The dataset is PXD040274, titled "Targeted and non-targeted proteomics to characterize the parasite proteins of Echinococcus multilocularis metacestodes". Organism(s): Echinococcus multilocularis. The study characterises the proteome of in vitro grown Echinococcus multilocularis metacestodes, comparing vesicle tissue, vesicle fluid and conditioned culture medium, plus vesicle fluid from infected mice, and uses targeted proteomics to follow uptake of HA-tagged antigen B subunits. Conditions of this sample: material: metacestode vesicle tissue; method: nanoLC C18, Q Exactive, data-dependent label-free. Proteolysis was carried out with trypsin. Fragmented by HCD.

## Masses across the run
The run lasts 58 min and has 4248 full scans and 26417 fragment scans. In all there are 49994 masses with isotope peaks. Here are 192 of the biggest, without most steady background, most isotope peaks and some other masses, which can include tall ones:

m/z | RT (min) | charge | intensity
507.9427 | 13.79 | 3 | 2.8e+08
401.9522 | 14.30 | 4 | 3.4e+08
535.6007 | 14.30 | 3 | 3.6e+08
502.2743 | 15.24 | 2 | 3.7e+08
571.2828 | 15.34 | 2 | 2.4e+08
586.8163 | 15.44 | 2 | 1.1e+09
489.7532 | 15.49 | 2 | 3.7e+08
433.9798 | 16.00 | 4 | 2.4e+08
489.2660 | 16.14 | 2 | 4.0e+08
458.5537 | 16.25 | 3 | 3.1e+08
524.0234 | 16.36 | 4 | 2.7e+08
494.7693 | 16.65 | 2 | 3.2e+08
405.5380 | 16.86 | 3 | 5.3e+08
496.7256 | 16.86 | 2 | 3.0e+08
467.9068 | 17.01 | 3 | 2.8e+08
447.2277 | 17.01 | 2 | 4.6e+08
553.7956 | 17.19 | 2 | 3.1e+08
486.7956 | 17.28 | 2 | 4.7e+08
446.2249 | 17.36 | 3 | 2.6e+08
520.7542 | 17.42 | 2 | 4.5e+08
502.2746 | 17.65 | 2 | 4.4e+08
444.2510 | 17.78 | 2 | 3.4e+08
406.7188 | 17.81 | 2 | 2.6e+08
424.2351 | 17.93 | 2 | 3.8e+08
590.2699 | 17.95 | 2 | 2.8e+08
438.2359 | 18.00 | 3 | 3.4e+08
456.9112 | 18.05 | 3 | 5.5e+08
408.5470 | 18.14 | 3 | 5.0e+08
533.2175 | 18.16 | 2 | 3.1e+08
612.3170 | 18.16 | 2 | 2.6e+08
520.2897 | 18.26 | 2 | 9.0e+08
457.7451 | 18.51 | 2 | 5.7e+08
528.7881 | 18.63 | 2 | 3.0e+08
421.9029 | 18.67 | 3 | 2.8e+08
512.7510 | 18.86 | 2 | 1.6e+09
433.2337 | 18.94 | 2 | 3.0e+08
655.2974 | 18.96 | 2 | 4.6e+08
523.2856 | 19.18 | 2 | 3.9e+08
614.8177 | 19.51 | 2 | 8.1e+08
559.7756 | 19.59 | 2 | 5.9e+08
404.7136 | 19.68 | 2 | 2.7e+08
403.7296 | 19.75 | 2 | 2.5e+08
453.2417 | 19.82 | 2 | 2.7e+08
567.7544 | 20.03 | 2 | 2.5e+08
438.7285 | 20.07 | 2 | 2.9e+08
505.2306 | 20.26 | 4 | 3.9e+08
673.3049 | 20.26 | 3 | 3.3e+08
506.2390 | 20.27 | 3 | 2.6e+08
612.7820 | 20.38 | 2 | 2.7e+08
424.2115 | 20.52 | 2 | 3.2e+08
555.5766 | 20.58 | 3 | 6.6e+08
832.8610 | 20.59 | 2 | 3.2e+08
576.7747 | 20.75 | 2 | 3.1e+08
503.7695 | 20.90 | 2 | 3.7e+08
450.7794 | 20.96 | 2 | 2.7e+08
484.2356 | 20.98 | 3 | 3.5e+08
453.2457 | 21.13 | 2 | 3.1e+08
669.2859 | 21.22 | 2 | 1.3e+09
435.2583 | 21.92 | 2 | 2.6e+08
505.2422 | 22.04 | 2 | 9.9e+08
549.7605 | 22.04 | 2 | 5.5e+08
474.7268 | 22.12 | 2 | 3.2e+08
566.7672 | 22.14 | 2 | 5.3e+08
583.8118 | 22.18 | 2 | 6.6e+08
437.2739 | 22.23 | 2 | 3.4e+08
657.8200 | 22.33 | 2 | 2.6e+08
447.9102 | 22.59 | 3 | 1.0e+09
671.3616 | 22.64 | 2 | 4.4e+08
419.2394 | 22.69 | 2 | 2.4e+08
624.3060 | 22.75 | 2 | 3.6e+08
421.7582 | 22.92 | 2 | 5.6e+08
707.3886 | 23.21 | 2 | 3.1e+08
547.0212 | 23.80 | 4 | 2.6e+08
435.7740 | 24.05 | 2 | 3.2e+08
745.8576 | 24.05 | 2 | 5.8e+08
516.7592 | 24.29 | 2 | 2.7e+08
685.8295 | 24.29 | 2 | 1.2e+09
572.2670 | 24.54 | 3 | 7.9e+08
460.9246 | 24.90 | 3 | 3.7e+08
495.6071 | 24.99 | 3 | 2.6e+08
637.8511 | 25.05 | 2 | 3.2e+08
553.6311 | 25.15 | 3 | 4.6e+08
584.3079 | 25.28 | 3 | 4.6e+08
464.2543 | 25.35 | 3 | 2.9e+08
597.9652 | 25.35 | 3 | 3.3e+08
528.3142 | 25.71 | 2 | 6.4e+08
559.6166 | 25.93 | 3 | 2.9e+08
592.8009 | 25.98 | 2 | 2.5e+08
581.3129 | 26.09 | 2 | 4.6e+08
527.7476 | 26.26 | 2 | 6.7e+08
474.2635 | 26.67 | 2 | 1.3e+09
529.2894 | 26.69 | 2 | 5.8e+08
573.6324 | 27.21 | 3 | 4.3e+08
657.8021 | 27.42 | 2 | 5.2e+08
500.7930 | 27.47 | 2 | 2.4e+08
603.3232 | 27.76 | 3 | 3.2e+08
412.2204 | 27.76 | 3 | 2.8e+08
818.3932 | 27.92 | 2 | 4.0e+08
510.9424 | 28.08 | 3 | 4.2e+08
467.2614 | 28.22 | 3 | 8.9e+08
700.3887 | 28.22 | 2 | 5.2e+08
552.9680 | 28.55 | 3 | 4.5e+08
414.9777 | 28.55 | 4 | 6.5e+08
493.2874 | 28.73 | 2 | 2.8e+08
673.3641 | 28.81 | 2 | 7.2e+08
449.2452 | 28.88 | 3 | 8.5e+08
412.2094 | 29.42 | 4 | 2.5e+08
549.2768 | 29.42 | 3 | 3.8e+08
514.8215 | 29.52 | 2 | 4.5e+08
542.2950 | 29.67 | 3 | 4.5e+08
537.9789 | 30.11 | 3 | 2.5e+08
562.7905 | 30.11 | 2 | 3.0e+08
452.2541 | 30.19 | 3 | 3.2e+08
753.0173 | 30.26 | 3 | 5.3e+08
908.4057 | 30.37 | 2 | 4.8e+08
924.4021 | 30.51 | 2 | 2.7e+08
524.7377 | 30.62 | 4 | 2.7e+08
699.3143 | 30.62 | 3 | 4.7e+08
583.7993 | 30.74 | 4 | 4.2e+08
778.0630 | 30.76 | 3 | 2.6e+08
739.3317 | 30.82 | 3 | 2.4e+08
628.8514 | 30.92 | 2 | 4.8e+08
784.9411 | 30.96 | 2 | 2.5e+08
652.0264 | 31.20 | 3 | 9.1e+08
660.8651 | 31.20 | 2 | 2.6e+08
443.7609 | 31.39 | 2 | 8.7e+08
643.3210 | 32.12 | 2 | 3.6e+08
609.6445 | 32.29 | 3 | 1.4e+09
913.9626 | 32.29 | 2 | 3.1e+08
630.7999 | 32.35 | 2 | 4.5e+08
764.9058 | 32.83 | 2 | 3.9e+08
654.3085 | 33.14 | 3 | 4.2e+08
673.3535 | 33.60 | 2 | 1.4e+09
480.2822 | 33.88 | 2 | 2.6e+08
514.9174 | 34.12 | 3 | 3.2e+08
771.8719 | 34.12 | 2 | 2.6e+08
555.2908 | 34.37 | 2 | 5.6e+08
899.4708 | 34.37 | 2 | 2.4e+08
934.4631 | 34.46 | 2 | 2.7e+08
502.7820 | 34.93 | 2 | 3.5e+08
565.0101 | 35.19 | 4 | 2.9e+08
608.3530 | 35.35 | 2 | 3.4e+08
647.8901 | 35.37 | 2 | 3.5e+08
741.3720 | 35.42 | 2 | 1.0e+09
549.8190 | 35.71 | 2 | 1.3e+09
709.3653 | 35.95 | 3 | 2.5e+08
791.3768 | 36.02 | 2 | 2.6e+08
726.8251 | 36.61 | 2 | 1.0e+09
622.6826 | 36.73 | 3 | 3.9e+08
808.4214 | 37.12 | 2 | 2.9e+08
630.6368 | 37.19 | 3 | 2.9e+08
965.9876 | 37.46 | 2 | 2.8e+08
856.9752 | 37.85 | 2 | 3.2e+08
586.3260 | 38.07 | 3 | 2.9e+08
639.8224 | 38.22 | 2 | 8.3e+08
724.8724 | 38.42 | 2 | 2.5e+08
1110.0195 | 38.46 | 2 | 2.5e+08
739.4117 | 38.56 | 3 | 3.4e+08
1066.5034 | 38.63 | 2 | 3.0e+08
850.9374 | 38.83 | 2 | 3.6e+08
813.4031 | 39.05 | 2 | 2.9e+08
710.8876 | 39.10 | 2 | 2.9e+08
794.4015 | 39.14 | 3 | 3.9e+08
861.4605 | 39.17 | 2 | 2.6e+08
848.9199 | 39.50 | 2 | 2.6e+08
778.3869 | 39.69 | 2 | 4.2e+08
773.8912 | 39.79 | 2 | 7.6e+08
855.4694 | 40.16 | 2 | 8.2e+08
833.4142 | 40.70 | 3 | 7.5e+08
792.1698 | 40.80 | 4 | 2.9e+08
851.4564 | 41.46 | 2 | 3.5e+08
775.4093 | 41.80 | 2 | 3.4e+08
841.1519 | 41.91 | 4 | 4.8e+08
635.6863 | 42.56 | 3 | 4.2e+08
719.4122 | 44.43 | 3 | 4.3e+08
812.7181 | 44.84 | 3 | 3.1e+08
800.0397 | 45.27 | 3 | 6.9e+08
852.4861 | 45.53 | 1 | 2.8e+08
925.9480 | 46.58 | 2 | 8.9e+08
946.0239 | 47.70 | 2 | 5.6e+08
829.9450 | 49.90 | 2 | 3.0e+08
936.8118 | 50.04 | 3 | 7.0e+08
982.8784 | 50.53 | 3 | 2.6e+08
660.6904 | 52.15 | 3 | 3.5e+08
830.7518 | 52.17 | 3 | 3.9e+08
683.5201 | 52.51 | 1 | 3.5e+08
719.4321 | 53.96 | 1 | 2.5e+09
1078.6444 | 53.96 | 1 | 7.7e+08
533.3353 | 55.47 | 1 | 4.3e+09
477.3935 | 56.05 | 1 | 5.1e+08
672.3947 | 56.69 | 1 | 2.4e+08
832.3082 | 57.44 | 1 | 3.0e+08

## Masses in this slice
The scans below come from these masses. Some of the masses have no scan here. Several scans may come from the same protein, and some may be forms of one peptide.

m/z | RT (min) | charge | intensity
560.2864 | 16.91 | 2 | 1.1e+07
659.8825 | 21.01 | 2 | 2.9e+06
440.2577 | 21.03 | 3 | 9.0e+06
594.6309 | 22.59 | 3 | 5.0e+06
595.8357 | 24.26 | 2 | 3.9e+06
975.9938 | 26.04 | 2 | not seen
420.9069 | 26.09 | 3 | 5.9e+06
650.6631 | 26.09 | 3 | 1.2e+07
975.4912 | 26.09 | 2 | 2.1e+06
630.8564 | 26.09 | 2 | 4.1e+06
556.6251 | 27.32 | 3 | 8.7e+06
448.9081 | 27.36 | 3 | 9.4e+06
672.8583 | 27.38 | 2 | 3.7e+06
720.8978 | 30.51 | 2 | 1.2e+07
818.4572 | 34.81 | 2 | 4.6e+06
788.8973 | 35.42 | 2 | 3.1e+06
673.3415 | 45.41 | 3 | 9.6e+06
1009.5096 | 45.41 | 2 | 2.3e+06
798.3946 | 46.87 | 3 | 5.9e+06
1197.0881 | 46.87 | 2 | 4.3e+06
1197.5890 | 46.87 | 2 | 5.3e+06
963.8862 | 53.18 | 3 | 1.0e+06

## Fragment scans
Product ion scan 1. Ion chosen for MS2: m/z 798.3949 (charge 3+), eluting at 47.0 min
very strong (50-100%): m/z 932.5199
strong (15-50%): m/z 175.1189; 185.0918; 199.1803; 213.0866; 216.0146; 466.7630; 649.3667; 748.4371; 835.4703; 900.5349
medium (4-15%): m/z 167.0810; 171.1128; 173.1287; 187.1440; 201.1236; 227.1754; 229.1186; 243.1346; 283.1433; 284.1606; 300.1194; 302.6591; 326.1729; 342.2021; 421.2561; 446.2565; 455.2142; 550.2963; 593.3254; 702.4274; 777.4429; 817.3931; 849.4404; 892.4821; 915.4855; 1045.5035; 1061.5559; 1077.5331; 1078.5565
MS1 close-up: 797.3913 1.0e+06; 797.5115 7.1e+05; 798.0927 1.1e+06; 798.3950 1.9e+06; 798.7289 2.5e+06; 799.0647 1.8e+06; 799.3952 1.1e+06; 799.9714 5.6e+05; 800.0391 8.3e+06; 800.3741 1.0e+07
Interpreted peaks:
- 175.1189: y1
- 421.2561: y3
- 550.2963: y4
- 649.3667: y5
- 748.4371: y6
- 835.4703: y7
- 932.5199: y8
- 466.7630: y8²⁺
- 1061.5559: y9
- 227.1754: b2
- 342.2021: b3
- 915.4855: y8-NH3
- 199.1803: a2
- 167.0810: int(SP-H2O)
- 185.0918: int(SP)
- 201.1236: int(ID-CO)
- 213.0866: int(PD)
- 229.1186: int(ID)
- 243.1346: int(LE)
- 284.1606: int(PSV)
- 300.1194: int(SPD)
- 326.1729: int(PDL)
- 455.2142: int(PDLE)
Suggested sequence: LIDADGGMFSPDLEPSVVEFVR (confidence 0.90)
Source protein: Phosphoacetylglucosamine mutase (A0A068Y8R5)

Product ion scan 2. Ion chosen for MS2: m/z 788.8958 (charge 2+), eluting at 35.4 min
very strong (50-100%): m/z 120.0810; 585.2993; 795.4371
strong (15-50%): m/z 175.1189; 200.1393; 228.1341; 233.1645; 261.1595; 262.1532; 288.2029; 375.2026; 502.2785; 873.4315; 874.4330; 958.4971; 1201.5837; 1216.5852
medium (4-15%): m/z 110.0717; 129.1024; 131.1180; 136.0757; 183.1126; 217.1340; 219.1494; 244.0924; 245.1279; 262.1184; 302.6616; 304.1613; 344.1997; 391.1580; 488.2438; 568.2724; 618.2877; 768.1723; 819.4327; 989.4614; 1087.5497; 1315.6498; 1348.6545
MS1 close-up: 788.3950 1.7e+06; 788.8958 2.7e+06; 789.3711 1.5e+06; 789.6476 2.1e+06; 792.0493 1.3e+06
Interpreted peaks:
- 175.1189: y1
- 262.1532: y2
- 488.2438: y4
- 585.2993: y5
- 795.4371: y7
- 958.4971: y8
- 1087.5497: y9
- 1201.5837: y10
- 1348.6545: y11
- 228.1341: b2
- 375.2026: b3
- 618.2877: b5
- 568.2724: y5-NH3
- 200.1393: a2
- 233.1645: int(LF-CO)
- 244.0924: int(NE)
- 261.1595: int(LF)
- 262.1184: int(FN)
- 391.1580: int(FNE)
- 120.0810: imm. F
- 136.0757: imm. Y
Suggested sequence: NLFNEYPLPPESR at M+1 (confidence 0.99)
Source protein: Phosphoacetylglucosamine mutase (A0A068Y8R5)

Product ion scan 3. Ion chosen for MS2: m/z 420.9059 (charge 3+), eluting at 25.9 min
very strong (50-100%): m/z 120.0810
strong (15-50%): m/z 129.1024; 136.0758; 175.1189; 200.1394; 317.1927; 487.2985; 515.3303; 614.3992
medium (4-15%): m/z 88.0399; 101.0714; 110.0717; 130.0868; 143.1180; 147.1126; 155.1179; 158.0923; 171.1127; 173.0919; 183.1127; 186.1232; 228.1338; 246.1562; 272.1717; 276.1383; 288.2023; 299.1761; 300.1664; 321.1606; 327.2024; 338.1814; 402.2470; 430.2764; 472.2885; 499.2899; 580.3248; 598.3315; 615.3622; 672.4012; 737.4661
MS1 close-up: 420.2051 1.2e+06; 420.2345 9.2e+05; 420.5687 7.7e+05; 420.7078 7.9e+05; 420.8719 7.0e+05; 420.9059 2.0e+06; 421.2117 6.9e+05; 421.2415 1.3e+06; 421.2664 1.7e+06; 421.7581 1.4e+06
Interpreted peaks:
- 175.1189: y1
- 246.1562: y2
- 317.1927: y3
- 430.2764: y4
- 487.2985: y5
- 615.3622: y6
- 186.1232: b2
- 499.2899: b5
- 158.0923: y1-NH3
- 300.1664: y3-NH3
- 598.3315: y6-NH3
- 120.0810: b3-H2O²⁺
- 143.1180: int(GI-CO)
- 171.1127: int(GI)
- 200.1394: int(KA)
- 101.0714: imm. Q
Suggested sequence: GKAELFQGIAAR (confidence 0.99)
Source protein: Phosphoacetylglucosamine mutase (A0A068Y8R5)

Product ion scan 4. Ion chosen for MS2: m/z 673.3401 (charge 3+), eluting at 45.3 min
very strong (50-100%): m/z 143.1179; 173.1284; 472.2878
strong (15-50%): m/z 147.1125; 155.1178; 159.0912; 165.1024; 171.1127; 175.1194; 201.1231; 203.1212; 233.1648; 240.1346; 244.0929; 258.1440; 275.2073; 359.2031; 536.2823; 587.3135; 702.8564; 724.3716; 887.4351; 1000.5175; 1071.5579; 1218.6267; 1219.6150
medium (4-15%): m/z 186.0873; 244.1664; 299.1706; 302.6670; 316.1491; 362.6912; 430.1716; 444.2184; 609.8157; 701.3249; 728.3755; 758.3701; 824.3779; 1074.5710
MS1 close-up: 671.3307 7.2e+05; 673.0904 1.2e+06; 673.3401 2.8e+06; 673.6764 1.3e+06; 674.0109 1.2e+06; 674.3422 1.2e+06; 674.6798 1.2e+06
Interpreted peaks:
- 175.1194: y1
- 359.2031: y3
- 472.2878: y4
- 587.3135: y5
- 724.3716: y6
- 362.6912: y6²⁺
- 887.4351: y7
- 444.2184: y7²⁺
- 1000.5175: y8
- 1071.5579: y9
- 536.2823: y9²⁺
- 1218.6267: y10
- 609.8157: y10²⁺
- 702.8564: y11²⁺
- 171.1127: b2
- 258.1440: b3
- 758.3701: y12-NH3²⁺
- 240.1346: b3-H2O
- 143.1179: a2
- 173.1284: int(LS-CO)
- 201.1231: int(LS)
- 244.0929: int(DQ)
- 316.1491: int(SLD)
- 430.1716: int(DQW)
- 159.0912: imm. W
Suggested sequence: GLSLDQWFALYHDLPSR (confidence 0.99)
Source protein: Phosphoacetylglucosamine mutase (A0A068Y8R5)

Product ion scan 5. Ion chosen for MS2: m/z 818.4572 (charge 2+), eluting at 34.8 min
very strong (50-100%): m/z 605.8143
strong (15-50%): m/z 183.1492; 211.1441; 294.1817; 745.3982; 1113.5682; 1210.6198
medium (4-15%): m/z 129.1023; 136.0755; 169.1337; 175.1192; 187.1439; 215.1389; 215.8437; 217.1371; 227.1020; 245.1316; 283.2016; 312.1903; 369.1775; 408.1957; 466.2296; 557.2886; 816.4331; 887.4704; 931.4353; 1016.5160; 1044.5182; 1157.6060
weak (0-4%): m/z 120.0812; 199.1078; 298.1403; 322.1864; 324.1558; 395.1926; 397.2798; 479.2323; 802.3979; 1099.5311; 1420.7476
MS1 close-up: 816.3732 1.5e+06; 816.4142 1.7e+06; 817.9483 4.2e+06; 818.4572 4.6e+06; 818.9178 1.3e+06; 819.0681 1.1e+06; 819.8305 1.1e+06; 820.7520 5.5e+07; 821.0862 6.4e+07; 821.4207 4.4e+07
Interpreted peaks:
- 175.1192: y1
- 745.3982: y7
- 816.4331: y8
- 887.4704: y9
- 1016.5160: y10
- 1113.5682: y11
- 557.2886: y11²⁺
- 1210.6198: y12
- 605.8143: y12²⁺
- 1420.7476: y14
- 215.1389: b2
- 312.1903: b3
- 294.1817: b3-H2O
- 187.1439: a2
- 183.1492: int(PL-CO)
- 199.1078: int(TP)
- 211.1441: int(PL)
- 227.1020: int(PE)
- 298.1403: int(PEA)
- 324.1558: int(PPE)
- 369.1775: int(PEAA)
- 395.1926: int(PPEA)
- 466.2296: int(PPEAA)
- 120.0812: imm. F
Suggested sequence: LTPLPPEAAPFASPAR at M+1 (confidence 0.90)
Source protein: Phosphoacetylglucosamine mutase (A0A068Y8R5)

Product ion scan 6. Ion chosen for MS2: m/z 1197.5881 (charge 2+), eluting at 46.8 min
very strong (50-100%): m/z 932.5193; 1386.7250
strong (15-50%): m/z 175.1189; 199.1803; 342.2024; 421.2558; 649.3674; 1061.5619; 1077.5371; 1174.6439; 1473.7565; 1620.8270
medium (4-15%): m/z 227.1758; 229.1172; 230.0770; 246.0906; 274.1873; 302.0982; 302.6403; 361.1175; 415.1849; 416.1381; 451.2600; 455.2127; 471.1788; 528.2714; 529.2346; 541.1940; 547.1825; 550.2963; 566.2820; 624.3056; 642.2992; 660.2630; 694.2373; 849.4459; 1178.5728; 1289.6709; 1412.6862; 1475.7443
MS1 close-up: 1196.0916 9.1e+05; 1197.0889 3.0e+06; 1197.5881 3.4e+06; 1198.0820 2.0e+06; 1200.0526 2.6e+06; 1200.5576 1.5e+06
Interpreted peaks:
- 175.1189: y1
- 274.1873: y2
- 421.2558: y3
- 550.2963: y4
- 649.3674: y5
- 932.5193: y8
- 1061.5619: y9
- 1174.6439: y10
- 1289.6709: y11
- 1386.7250: y12
- 1473.7565: y13
- 1620.8270: y14
- 227.1758: b2
- 342.2024: b3
- 528.2714: b5
- 199.1803: a2
- 229.1172: int(ID)
- 230.0770: int(DGG)
- 246.0906: int(GGM)
- 302.0982: int(DAD)
- 361.1175: int(DGGM)
- 415.1849: int(IDAD)
- 455.2127: int(PDLE)
Suggested sequence: LIDADGGMFSPDLEPSVVEFVR at M+1 (confidence 0.99)
Source protein: Phosphoacetylglucosamine mutase (A0A068Y8R5)

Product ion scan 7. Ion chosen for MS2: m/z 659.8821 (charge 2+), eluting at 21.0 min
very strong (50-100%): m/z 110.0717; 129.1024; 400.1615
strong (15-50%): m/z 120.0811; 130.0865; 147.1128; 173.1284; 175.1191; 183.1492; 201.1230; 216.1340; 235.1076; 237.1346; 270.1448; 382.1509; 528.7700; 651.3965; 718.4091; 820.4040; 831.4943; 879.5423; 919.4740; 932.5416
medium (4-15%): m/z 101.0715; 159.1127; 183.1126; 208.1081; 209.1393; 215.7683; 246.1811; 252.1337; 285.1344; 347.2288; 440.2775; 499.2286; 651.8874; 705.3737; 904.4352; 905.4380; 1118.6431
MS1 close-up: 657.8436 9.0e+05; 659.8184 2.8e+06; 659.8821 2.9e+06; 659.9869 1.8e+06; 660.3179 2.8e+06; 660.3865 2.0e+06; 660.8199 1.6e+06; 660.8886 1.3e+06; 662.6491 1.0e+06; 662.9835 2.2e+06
Interpreted peaks:
- 147.1128: y1
- 718.4091: y6
- 831.4943: y7
- 932.5416: y8
- 1118.6431: y10
- 201.1230: b2
- 129.1024: y1-H2O
- 130.0865: y1-NH3
- 183.1126: b2-H2O
- 270.1448: b3-H2O
- 173.1284: a2
- 101.0715: imm. Q
Suggested sequence: ISSVTLSQEVKK (confidence 0.90)
Source protein: Phosphoacetylglucosamine mutase (A0A068Y8R5)
Likely also present: DFHVDEQTTVK (2+, m/z 659.82): y2 246.1811, y3 347.2288, b3 400.1615, b4 499.2286, y6 705.3737, y7 820.4040, y8 919.4740

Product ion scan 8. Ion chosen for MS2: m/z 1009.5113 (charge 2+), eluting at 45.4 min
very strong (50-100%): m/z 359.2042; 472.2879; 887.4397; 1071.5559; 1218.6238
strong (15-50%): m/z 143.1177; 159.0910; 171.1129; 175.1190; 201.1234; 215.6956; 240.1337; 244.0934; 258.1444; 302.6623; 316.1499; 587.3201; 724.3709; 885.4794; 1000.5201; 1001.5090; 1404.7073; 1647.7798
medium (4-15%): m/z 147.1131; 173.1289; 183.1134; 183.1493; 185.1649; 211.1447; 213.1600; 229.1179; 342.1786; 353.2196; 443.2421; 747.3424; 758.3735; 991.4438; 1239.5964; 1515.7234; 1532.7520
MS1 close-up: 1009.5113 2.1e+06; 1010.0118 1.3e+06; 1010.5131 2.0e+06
Same neutral mass as scan 4, in a different charge state and at about the same time. The peaks in common include scan 4's y3, y4, y5, y6, y7, y8, y9 and y10.
Interpreted peaks:
- 175.1190: y1
- 359.2042: y3
- 472.2879: y4
- 587.3201: y5
- 724.3709: y6
- 887.4397: y7
- 1000.5201: y8
- 1071.5559: y9
- 1218.6238: y10
- 1404.7073: y11
- 1532.7520: y12
- 1647.7798: y13
- 171.1129: b2
- 258.1444: b3
- 342.1786: y3-NH3
- 1515.7234: y12-NH3
- 758.3735: y12-NH3²⁺
- 240.1337: b3-H2O
- 353.2196: b4-H2O
- 143.1177: a2
- 173.1289: int(LS-CO)
- 183.1134: int(LS-H2O)
- 183.1493: int(LP-CO)
- 201.1234: int(LS)
- 211.1447: int(LP)
- 229.1179: int(LD)
- 244.0934: int(DQ)
- 316.1499: int(SLD)
- 159.0910: imm. W
Suggested sequence: GLSLDQWFALYHDLPSR (confidence 0.99)
Source protein: Phosphoacetylglucosamine mutase (A0A068Y8R5)

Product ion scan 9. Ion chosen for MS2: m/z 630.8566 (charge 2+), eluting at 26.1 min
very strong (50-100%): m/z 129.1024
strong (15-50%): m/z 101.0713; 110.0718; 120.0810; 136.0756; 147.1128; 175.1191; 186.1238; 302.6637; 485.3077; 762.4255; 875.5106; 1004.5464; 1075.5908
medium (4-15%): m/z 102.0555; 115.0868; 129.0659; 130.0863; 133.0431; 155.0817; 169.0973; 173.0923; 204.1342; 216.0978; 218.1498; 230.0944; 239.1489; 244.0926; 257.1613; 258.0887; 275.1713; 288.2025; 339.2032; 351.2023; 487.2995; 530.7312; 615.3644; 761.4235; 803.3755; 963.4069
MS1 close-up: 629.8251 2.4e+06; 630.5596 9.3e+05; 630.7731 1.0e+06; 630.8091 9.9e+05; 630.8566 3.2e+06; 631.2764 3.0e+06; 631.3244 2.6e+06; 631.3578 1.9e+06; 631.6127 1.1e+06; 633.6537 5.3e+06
The same neutral mass as scan 3, at another charge and at about the same time. Recurring here: that scan's b2, y1 and y5.
Interpreted peaks:
- 175.1191: y1
- 487.2995: y5
- 762.4255: y7
- 875.5106: y8
- 1004.5464: y9
- 1075.5908: y10
- 186.1238: b2
- 257.1613: b3
- 169.0973: b2-NH3
- 239.1489: b3-H2O
- 101.0713: imm. Q
- 102.0555: imm. E
- 120.0810: imm. F
Suggested sequence: GKAELFQGIAAR (confidence 0.99)
Source protein: Phosphoacetylglucosamine mutase (A0A068Y8R5)

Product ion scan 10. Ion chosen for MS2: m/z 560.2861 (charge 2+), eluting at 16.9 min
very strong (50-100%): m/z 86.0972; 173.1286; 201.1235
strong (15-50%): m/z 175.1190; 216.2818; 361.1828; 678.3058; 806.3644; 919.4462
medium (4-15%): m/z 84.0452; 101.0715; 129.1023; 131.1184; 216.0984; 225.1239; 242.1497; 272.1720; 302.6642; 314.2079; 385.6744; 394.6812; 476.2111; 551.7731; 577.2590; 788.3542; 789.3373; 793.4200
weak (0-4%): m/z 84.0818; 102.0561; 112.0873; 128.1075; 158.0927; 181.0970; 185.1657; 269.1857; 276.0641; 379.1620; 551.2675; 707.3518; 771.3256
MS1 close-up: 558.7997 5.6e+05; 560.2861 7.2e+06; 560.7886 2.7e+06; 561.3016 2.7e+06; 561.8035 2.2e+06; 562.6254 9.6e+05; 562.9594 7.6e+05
Interpreted peaks:
- 175.1190: y1
- 361.1828: y3
- 476.2111: y4
- 577.2590: y5
- 678.3058: y6
- 806.3644: y7
- 919.4462: y8
- 201.1235: b2
- 314.2079: b3
- 158.0927: y1-NH3
- 788.3542: y7-H2O
- 789.3373: y7-NH3
- 394.6812: y7-H2O²⁺
- 173.1286: a2
- 551.7731: parent-NH3²⁺
- 242.1497: int(IQ)
- 84.0452: imm. Q-NH3
- 86.0972: imm. L/I
- 101.0715: imm. Q
- 112.0873: imm. R-NH3
Suggested sequence: TVIQTTDADR (confidence 0.99)
Source protein: Phosphoacetylglucosamine mutase (A0A068Y8R5)

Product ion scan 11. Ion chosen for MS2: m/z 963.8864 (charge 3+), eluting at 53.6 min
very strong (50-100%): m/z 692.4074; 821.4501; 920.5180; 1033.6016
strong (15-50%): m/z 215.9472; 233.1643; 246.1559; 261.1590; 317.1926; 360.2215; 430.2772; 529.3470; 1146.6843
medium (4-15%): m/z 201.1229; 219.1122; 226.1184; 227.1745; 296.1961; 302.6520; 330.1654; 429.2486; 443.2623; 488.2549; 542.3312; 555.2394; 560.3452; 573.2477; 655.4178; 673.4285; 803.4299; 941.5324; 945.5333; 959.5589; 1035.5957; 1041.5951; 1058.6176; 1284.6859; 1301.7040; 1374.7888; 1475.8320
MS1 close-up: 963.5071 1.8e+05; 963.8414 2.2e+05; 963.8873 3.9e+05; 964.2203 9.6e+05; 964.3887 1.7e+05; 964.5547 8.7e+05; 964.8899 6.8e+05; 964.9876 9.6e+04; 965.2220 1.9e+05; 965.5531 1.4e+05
Interpreted peaks:
- 246.1559: y2
- 317.1926: y3
- 430.2772: y4
- 529.3470: y5
- 692.4074: y6
- 821.4501: y7
- 920.5180: y8
- 1033.6016: y9
- 1146.6843: y10
- 1374.7888: y12
- 1475.8320: y13
- 261.1590: b2
- 360.2215: b3
- 560.3452: b5
- 673.4285: b6
- 959.5589: b9
- 1058.6176: b10
- 1301.7040: b13
- 803.4299: y7-H2O
- 429.2486: b4-H2O
- 542.3312: b5-H2O
- 655.4178: b6-H2O
- 941.5324: b9-H2O
- 1041.5951: b10-NH3
- 1284.6859: b13-NH3
- 233.1643: a2
- 201.1229: int(SL)
- 227.1745: int(LL)
- 330.1654: int(LTD)
Suggested sequence: LFVSLLNTAVGDALTDLLLVEYVLAAR (confidence 0.99)
Source protein: Phosphoacetylglucosamine mutase (A0A068Y8R5)

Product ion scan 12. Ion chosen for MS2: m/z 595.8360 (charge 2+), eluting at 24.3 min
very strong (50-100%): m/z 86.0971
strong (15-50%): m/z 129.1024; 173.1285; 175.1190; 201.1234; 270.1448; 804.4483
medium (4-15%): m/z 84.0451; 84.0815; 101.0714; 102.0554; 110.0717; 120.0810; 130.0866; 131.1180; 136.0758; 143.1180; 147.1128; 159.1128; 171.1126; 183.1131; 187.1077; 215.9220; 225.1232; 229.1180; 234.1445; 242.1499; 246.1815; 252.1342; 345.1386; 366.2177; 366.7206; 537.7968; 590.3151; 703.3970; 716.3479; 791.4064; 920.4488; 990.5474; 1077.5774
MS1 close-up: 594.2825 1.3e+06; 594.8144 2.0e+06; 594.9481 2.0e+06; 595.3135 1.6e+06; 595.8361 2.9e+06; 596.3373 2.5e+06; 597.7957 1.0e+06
Relative to scan 7, this peptide measures about 128.09 Da lighter. Recurring here: that scan's b2 and y1. Moved by the same mass: that scan's y6 to 590.3151 (y5 here), y7 to 703.3970 (y6 here), y8 to 804.4483 (y7 here), y10 to 990.5474 (y9 here).
Interpreted peaks:
- 147.1128: y1
- 246.1815: y2
- 590.3151: y5
- 703.3970: y6
- 804.4483: y7
- 990.5474: y9
- 1077.5774: y10
- 201.1234: b2
- 129.1024: y1-H2O
- 130.0866: y1-NH3
- 183.1131: b2-H2O
- 270.1448: b3-H2O
- 173.1285: a2
- 159.1128: int(SV-CO)
- 187.1077: int(SV)
- 229.1180: int(EV)
- 345.1386: int(SQE)
- 84.0451: imm. E-H2O
- 84.0815: imm. K-NH3
- 86.0971: imm. L/I
- 101.0714: imm. Q
- 102.0554: imm. E
Suggested sequence: ISSVTLSQEVK (confidence 0.99)
Source protein: Phosphoacetylglucosamine mutase (A0A068Y8R5)

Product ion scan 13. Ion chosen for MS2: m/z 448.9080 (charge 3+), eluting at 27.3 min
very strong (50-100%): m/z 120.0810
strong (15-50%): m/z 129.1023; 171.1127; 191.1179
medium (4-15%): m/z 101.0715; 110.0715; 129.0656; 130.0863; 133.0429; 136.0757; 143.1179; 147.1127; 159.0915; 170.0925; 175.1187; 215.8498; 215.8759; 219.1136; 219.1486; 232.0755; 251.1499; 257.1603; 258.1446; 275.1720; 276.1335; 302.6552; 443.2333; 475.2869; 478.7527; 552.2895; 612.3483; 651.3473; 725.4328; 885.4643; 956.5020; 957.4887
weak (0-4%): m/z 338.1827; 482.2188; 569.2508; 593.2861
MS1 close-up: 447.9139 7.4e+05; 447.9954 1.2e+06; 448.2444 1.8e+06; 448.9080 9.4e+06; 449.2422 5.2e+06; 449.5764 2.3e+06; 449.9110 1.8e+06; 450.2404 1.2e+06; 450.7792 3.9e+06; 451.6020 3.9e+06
Interpreted peaks:
- 147.1127: y1
- 275.1720: y2
- 475.2869: y4
- 612.3483: y5
- 725.4328: y6
- 885.4643: y7
- 443.2333: y7²⁺
- 956.5020: y8
- 478.7527: y8²⁺
- 552.2895: y9²⁺
- 171.1127: b2
- 129.1023: y1-H2O
- 130.0863: y1-NH3
- 257.1603: y2-H2O
- 258.1446: y2-NH3
- 143.1179: a2
- 129.0656: int(GA)
- 191.1179: int(AF-CO)
- 219.1136: int(AF)
- 232.0755: int(AC[Carbamidomethyl])
- 251.1499: int(LH)
- 276.1335: int(GAF)
- 338.1827: int(LHS)
- 482.2188: int(AC[Carbamidomethyl]LH)
- 101.0715: imm. Q
- 110.0715: imm. H
- 120.0810: imm. F
- 133.0429: imm. C(cam)
Suggested sequence: IGAFAC[Carbamidomethyl]LHSIQK (confidence 0.99)
Source protein: Phosphoacetylglucosamine mutase (A0A068Y8R5)

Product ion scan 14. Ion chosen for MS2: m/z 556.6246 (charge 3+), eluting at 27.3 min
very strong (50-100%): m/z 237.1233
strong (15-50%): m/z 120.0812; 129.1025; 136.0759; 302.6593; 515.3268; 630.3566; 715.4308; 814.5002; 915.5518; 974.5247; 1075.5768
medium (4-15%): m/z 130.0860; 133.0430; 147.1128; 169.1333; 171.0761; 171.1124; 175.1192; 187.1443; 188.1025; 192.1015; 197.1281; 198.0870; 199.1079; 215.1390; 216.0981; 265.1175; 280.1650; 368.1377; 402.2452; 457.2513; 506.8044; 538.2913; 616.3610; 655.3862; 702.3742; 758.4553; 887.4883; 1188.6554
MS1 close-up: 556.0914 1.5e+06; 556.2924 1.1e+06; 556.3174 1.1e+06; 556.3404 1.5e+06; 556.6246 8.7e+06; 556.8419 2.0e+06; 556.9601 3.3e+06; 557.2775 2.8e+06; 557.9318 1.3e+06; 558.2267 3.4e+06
Interpreted peaks:
- 175.1192: y1
- 402.2452: y3
- 515.3268: y4
- 630.3566: y5
- 758.4553: y6
- 887.4883: y7
- 974.5247: y8
- 1075.5768: y9
- 538.2913: y9²⁺
- 1188.6554: y10
- 702.3742: y12²⁺
- 265.1175: b2
- 237.1233: a2
- 187.1443: int(TL-CO)
- 188.1025: int(NT-CO)
- 197.1281: int(TL-H2O)
- 198.0870: int(NT-H2O)
- 215.1390: int(TL)
- 216.0981: int(NT)
- 136.0759: imm. Y
Suggested sequence: TYNTLTSEKDLLNR (confidence 0.99)
Source protein: Phosphoacetylglucosamine mutase (A0A068Y8R5)

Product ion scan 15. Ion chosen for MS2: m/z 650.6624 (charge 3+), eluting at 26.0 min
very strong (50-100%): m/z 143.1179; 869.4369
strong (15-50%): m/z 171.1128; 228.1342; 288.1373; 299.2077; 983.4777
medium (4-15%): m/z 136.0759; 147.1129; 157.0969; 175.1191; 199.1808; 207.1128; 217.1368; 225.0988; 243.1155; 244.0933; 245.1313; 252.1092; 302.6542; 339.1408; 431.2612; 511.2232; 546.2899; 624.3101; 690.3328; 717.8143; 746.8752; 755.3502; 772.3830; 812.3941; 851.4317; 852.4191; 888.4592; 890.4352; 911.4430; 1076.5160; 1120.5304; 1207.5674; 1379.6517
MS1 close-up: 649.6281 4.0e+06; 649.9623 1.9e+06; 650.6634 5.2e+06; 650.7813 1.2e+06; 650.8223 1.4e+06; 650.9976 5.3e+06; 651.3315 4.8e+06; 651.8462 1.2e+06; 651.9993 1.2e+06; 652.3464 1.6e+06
Interpreted peaks:
- 147.1129: y1
- 431.2612: y4
- 546.2899: y5
- 772.3830: y7
- 869.4369: y8
- 983.4777: y9
- 1120.5304: y10
- 1207.5674: y11
- 1379.6517: y13
- 690.3328: y13²⁺
- 746.8752: y14²⁺
- 812.3941: y15²⁺
- 890.4352: y17²⁺
- 171.1128: b2
- 228.1342: b3
- 299.2077: y3-H2O
- 755.3502: y7-NH3
- 851.4317: y8-H2O
- 143.1179: a2
- 157.0969: int(VG)
- 217.1368: int(MI-CO)
- 225.0988: int(SH)
- 245.1313: int(MI)
- 252.1092: int(HN)
- 288.1373: int(GVM)
- 339.1408: int(SHN)
Suggested sequence: AVGVMITASHNPPEDNGLK (confidence 0.99)
Source protein: Phosphoacetylglucosamine mutase (A0A068Y8R5)

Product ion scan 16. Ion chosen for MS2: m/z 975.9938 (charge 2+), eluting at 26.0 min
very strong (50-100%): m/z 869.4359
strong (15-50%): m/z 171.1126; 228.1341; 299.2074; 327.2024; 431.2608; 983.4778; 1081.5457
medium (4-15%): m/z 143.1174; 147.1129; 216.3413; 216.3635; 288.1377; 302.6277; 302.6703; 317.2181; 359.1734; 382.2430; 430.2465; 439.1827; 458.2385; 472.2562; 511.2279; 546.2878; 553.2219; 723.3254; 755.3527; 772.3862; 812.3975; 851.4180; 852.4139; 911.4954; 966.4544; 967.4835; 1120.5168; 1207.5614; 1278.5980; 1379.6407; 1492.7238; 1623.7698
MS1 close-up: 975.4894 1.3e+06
Interpreted peaks:
- 147.1129: y1
- 317.2181: y3
- 431.2608: y4
- 546.2878: y5
- 772.3862: y7
- 869.4359: y8
- 983.4778: y9
- 1207.5614: y11
- 1278.5980: y12
- 1379.6407: y13
- 1492.7238: y14
- 1623.7698: y15
- 812.3975: y15²⁺
- 171.1126: b2
- 228.1341: b3
- 327.2024: b4
- 458.2385: b5
- 1081.5457: b11
- 299.2074: y3-H2O
- 755.3527: y7-NH3
- 851.4180: y8-H2O
- 852.4139: y8-NH3
- 966.4544: y9-NH3
- 143.1174: a2
- 430.2465: a5
- 288.1377: int(GVM)
- 439.1827: int(PPED)
- 553.2219: int(PPEDN)
Suggested sequence: AVGVMITASHNPPEDNGLK at M+1 (confidence 0.99)
Source protein: Phosphoacetylglucosamine mutase (A0A068Y8R5)

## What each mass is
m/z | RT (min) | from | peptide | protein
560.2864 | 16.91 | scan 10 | TVIQTTDADR | Phosphoacetylglucosamine mutase (A0A068Y8R5)
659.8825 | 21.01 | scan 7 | ISSVTLSQEVKK | Phosphoacetylglucosamine mutase (A0A068Y8R5)
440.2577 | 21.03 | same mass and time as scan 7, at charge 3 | ISSVTLSQEVKK | Phosphoacetylglucosamine mutase (A0A068Y8R5)
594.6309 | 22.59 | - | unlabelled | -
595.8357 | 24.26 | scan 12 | ISSVTLSQEVK | Phosphoacetylglucosamine mutase (A0A068Y8R5)
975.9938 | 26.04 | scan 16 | AVGVMITASHNPPEDNGLK at M+1 | Phosphoacetylglucosamine mutase (A0A068Y8R5)
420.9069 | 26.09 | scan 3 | GKAELFQGIAAR | Phosphoacetylglucosamine mutase (A0A068Y8R5)
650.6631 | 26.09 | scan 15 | AVGVMITASHNPPEDNGLK | Phosphoacetylglucosamine mutase (A0A068Y8R5)
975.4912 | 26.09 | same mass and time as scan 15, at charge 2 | AVGVMITASHNPPEDNGLK | Phosphoacetylglucosamine mutase (A0A068Y8R5)
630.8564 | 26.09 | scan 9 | GKAELFQGIAAR | Phosphoacetylglucosamine mutase (A0A068Y8R5)
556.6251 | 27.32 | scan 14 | TYNTLTSEKDLLNR | Phosphoacetylglucosamine mutase (A0A068Y8R5)
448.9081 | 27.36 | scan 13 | IGAFAC[Carbamidomethyl]LHSIQK | Phosphoacetylglucosamine mutase (A0A068Y8R5)
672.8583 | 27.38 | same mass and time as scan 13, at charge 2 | IGAFAC[Carbamidomethyl]LHSIQK | Phosphoacetylglucosamine mutase (A0A068Y8R5)
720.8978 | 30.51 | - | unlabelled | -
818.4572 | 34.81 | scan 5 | LTPLPPEAAPFASPAR at M+1 | Phosphoacetylglucosamine mutase (A0A068Y8R5)
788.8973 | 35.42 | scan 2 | NLFNEYPLPPESR at M+1 | Phosphoacetylglucosamine mutase (A0A068Y8R5)
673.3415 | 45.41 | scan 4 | GLSLDQWFALYHDLPSR | Phosphoacetylglucosamine mutase (A0A068Y8R5)
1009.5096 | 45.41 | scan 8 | GLSLDQWFALYHDLPSR | Phosphoacetylglucosamine mutase (A0A068Y8R5)
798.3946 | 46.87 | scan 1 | LIDADGGMFSPDLEPSVVEFVR | Phosphoacetylglucosamine mutase (A0A068Y8R5)
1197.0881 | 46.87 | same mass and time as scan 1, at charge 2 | LIDADGGMFSPDLEPSVVEFVR | Phosphoacetylglucosamine mutase (A0A068Y8R5)
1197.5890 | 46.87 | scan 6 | LIDADGGMFSPDLEPSVVEFVR at M+1 | Phosphoacetylglucosamine mutase (A0A068Y8R5)
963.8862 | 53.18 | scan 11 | LFVSLLNTAVGDALTDLLLVEYVLAAR | Phosphoacetylglucosamine mutase (A0A068Y8R5)

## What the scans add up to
- Scans 1, 2, 3, 4, 5, 6, 7, 8, 9, 10, 11, 12, 13, 14, 15 and 16: 12 peptides of Phosphoacetylglucosamine mutase (A0A068Y8R5). These scans cover residues 37-49, 60-83, 87-127, 161-172, 275-288, 304-319, 456-499 and 509-518 of its 611 residues.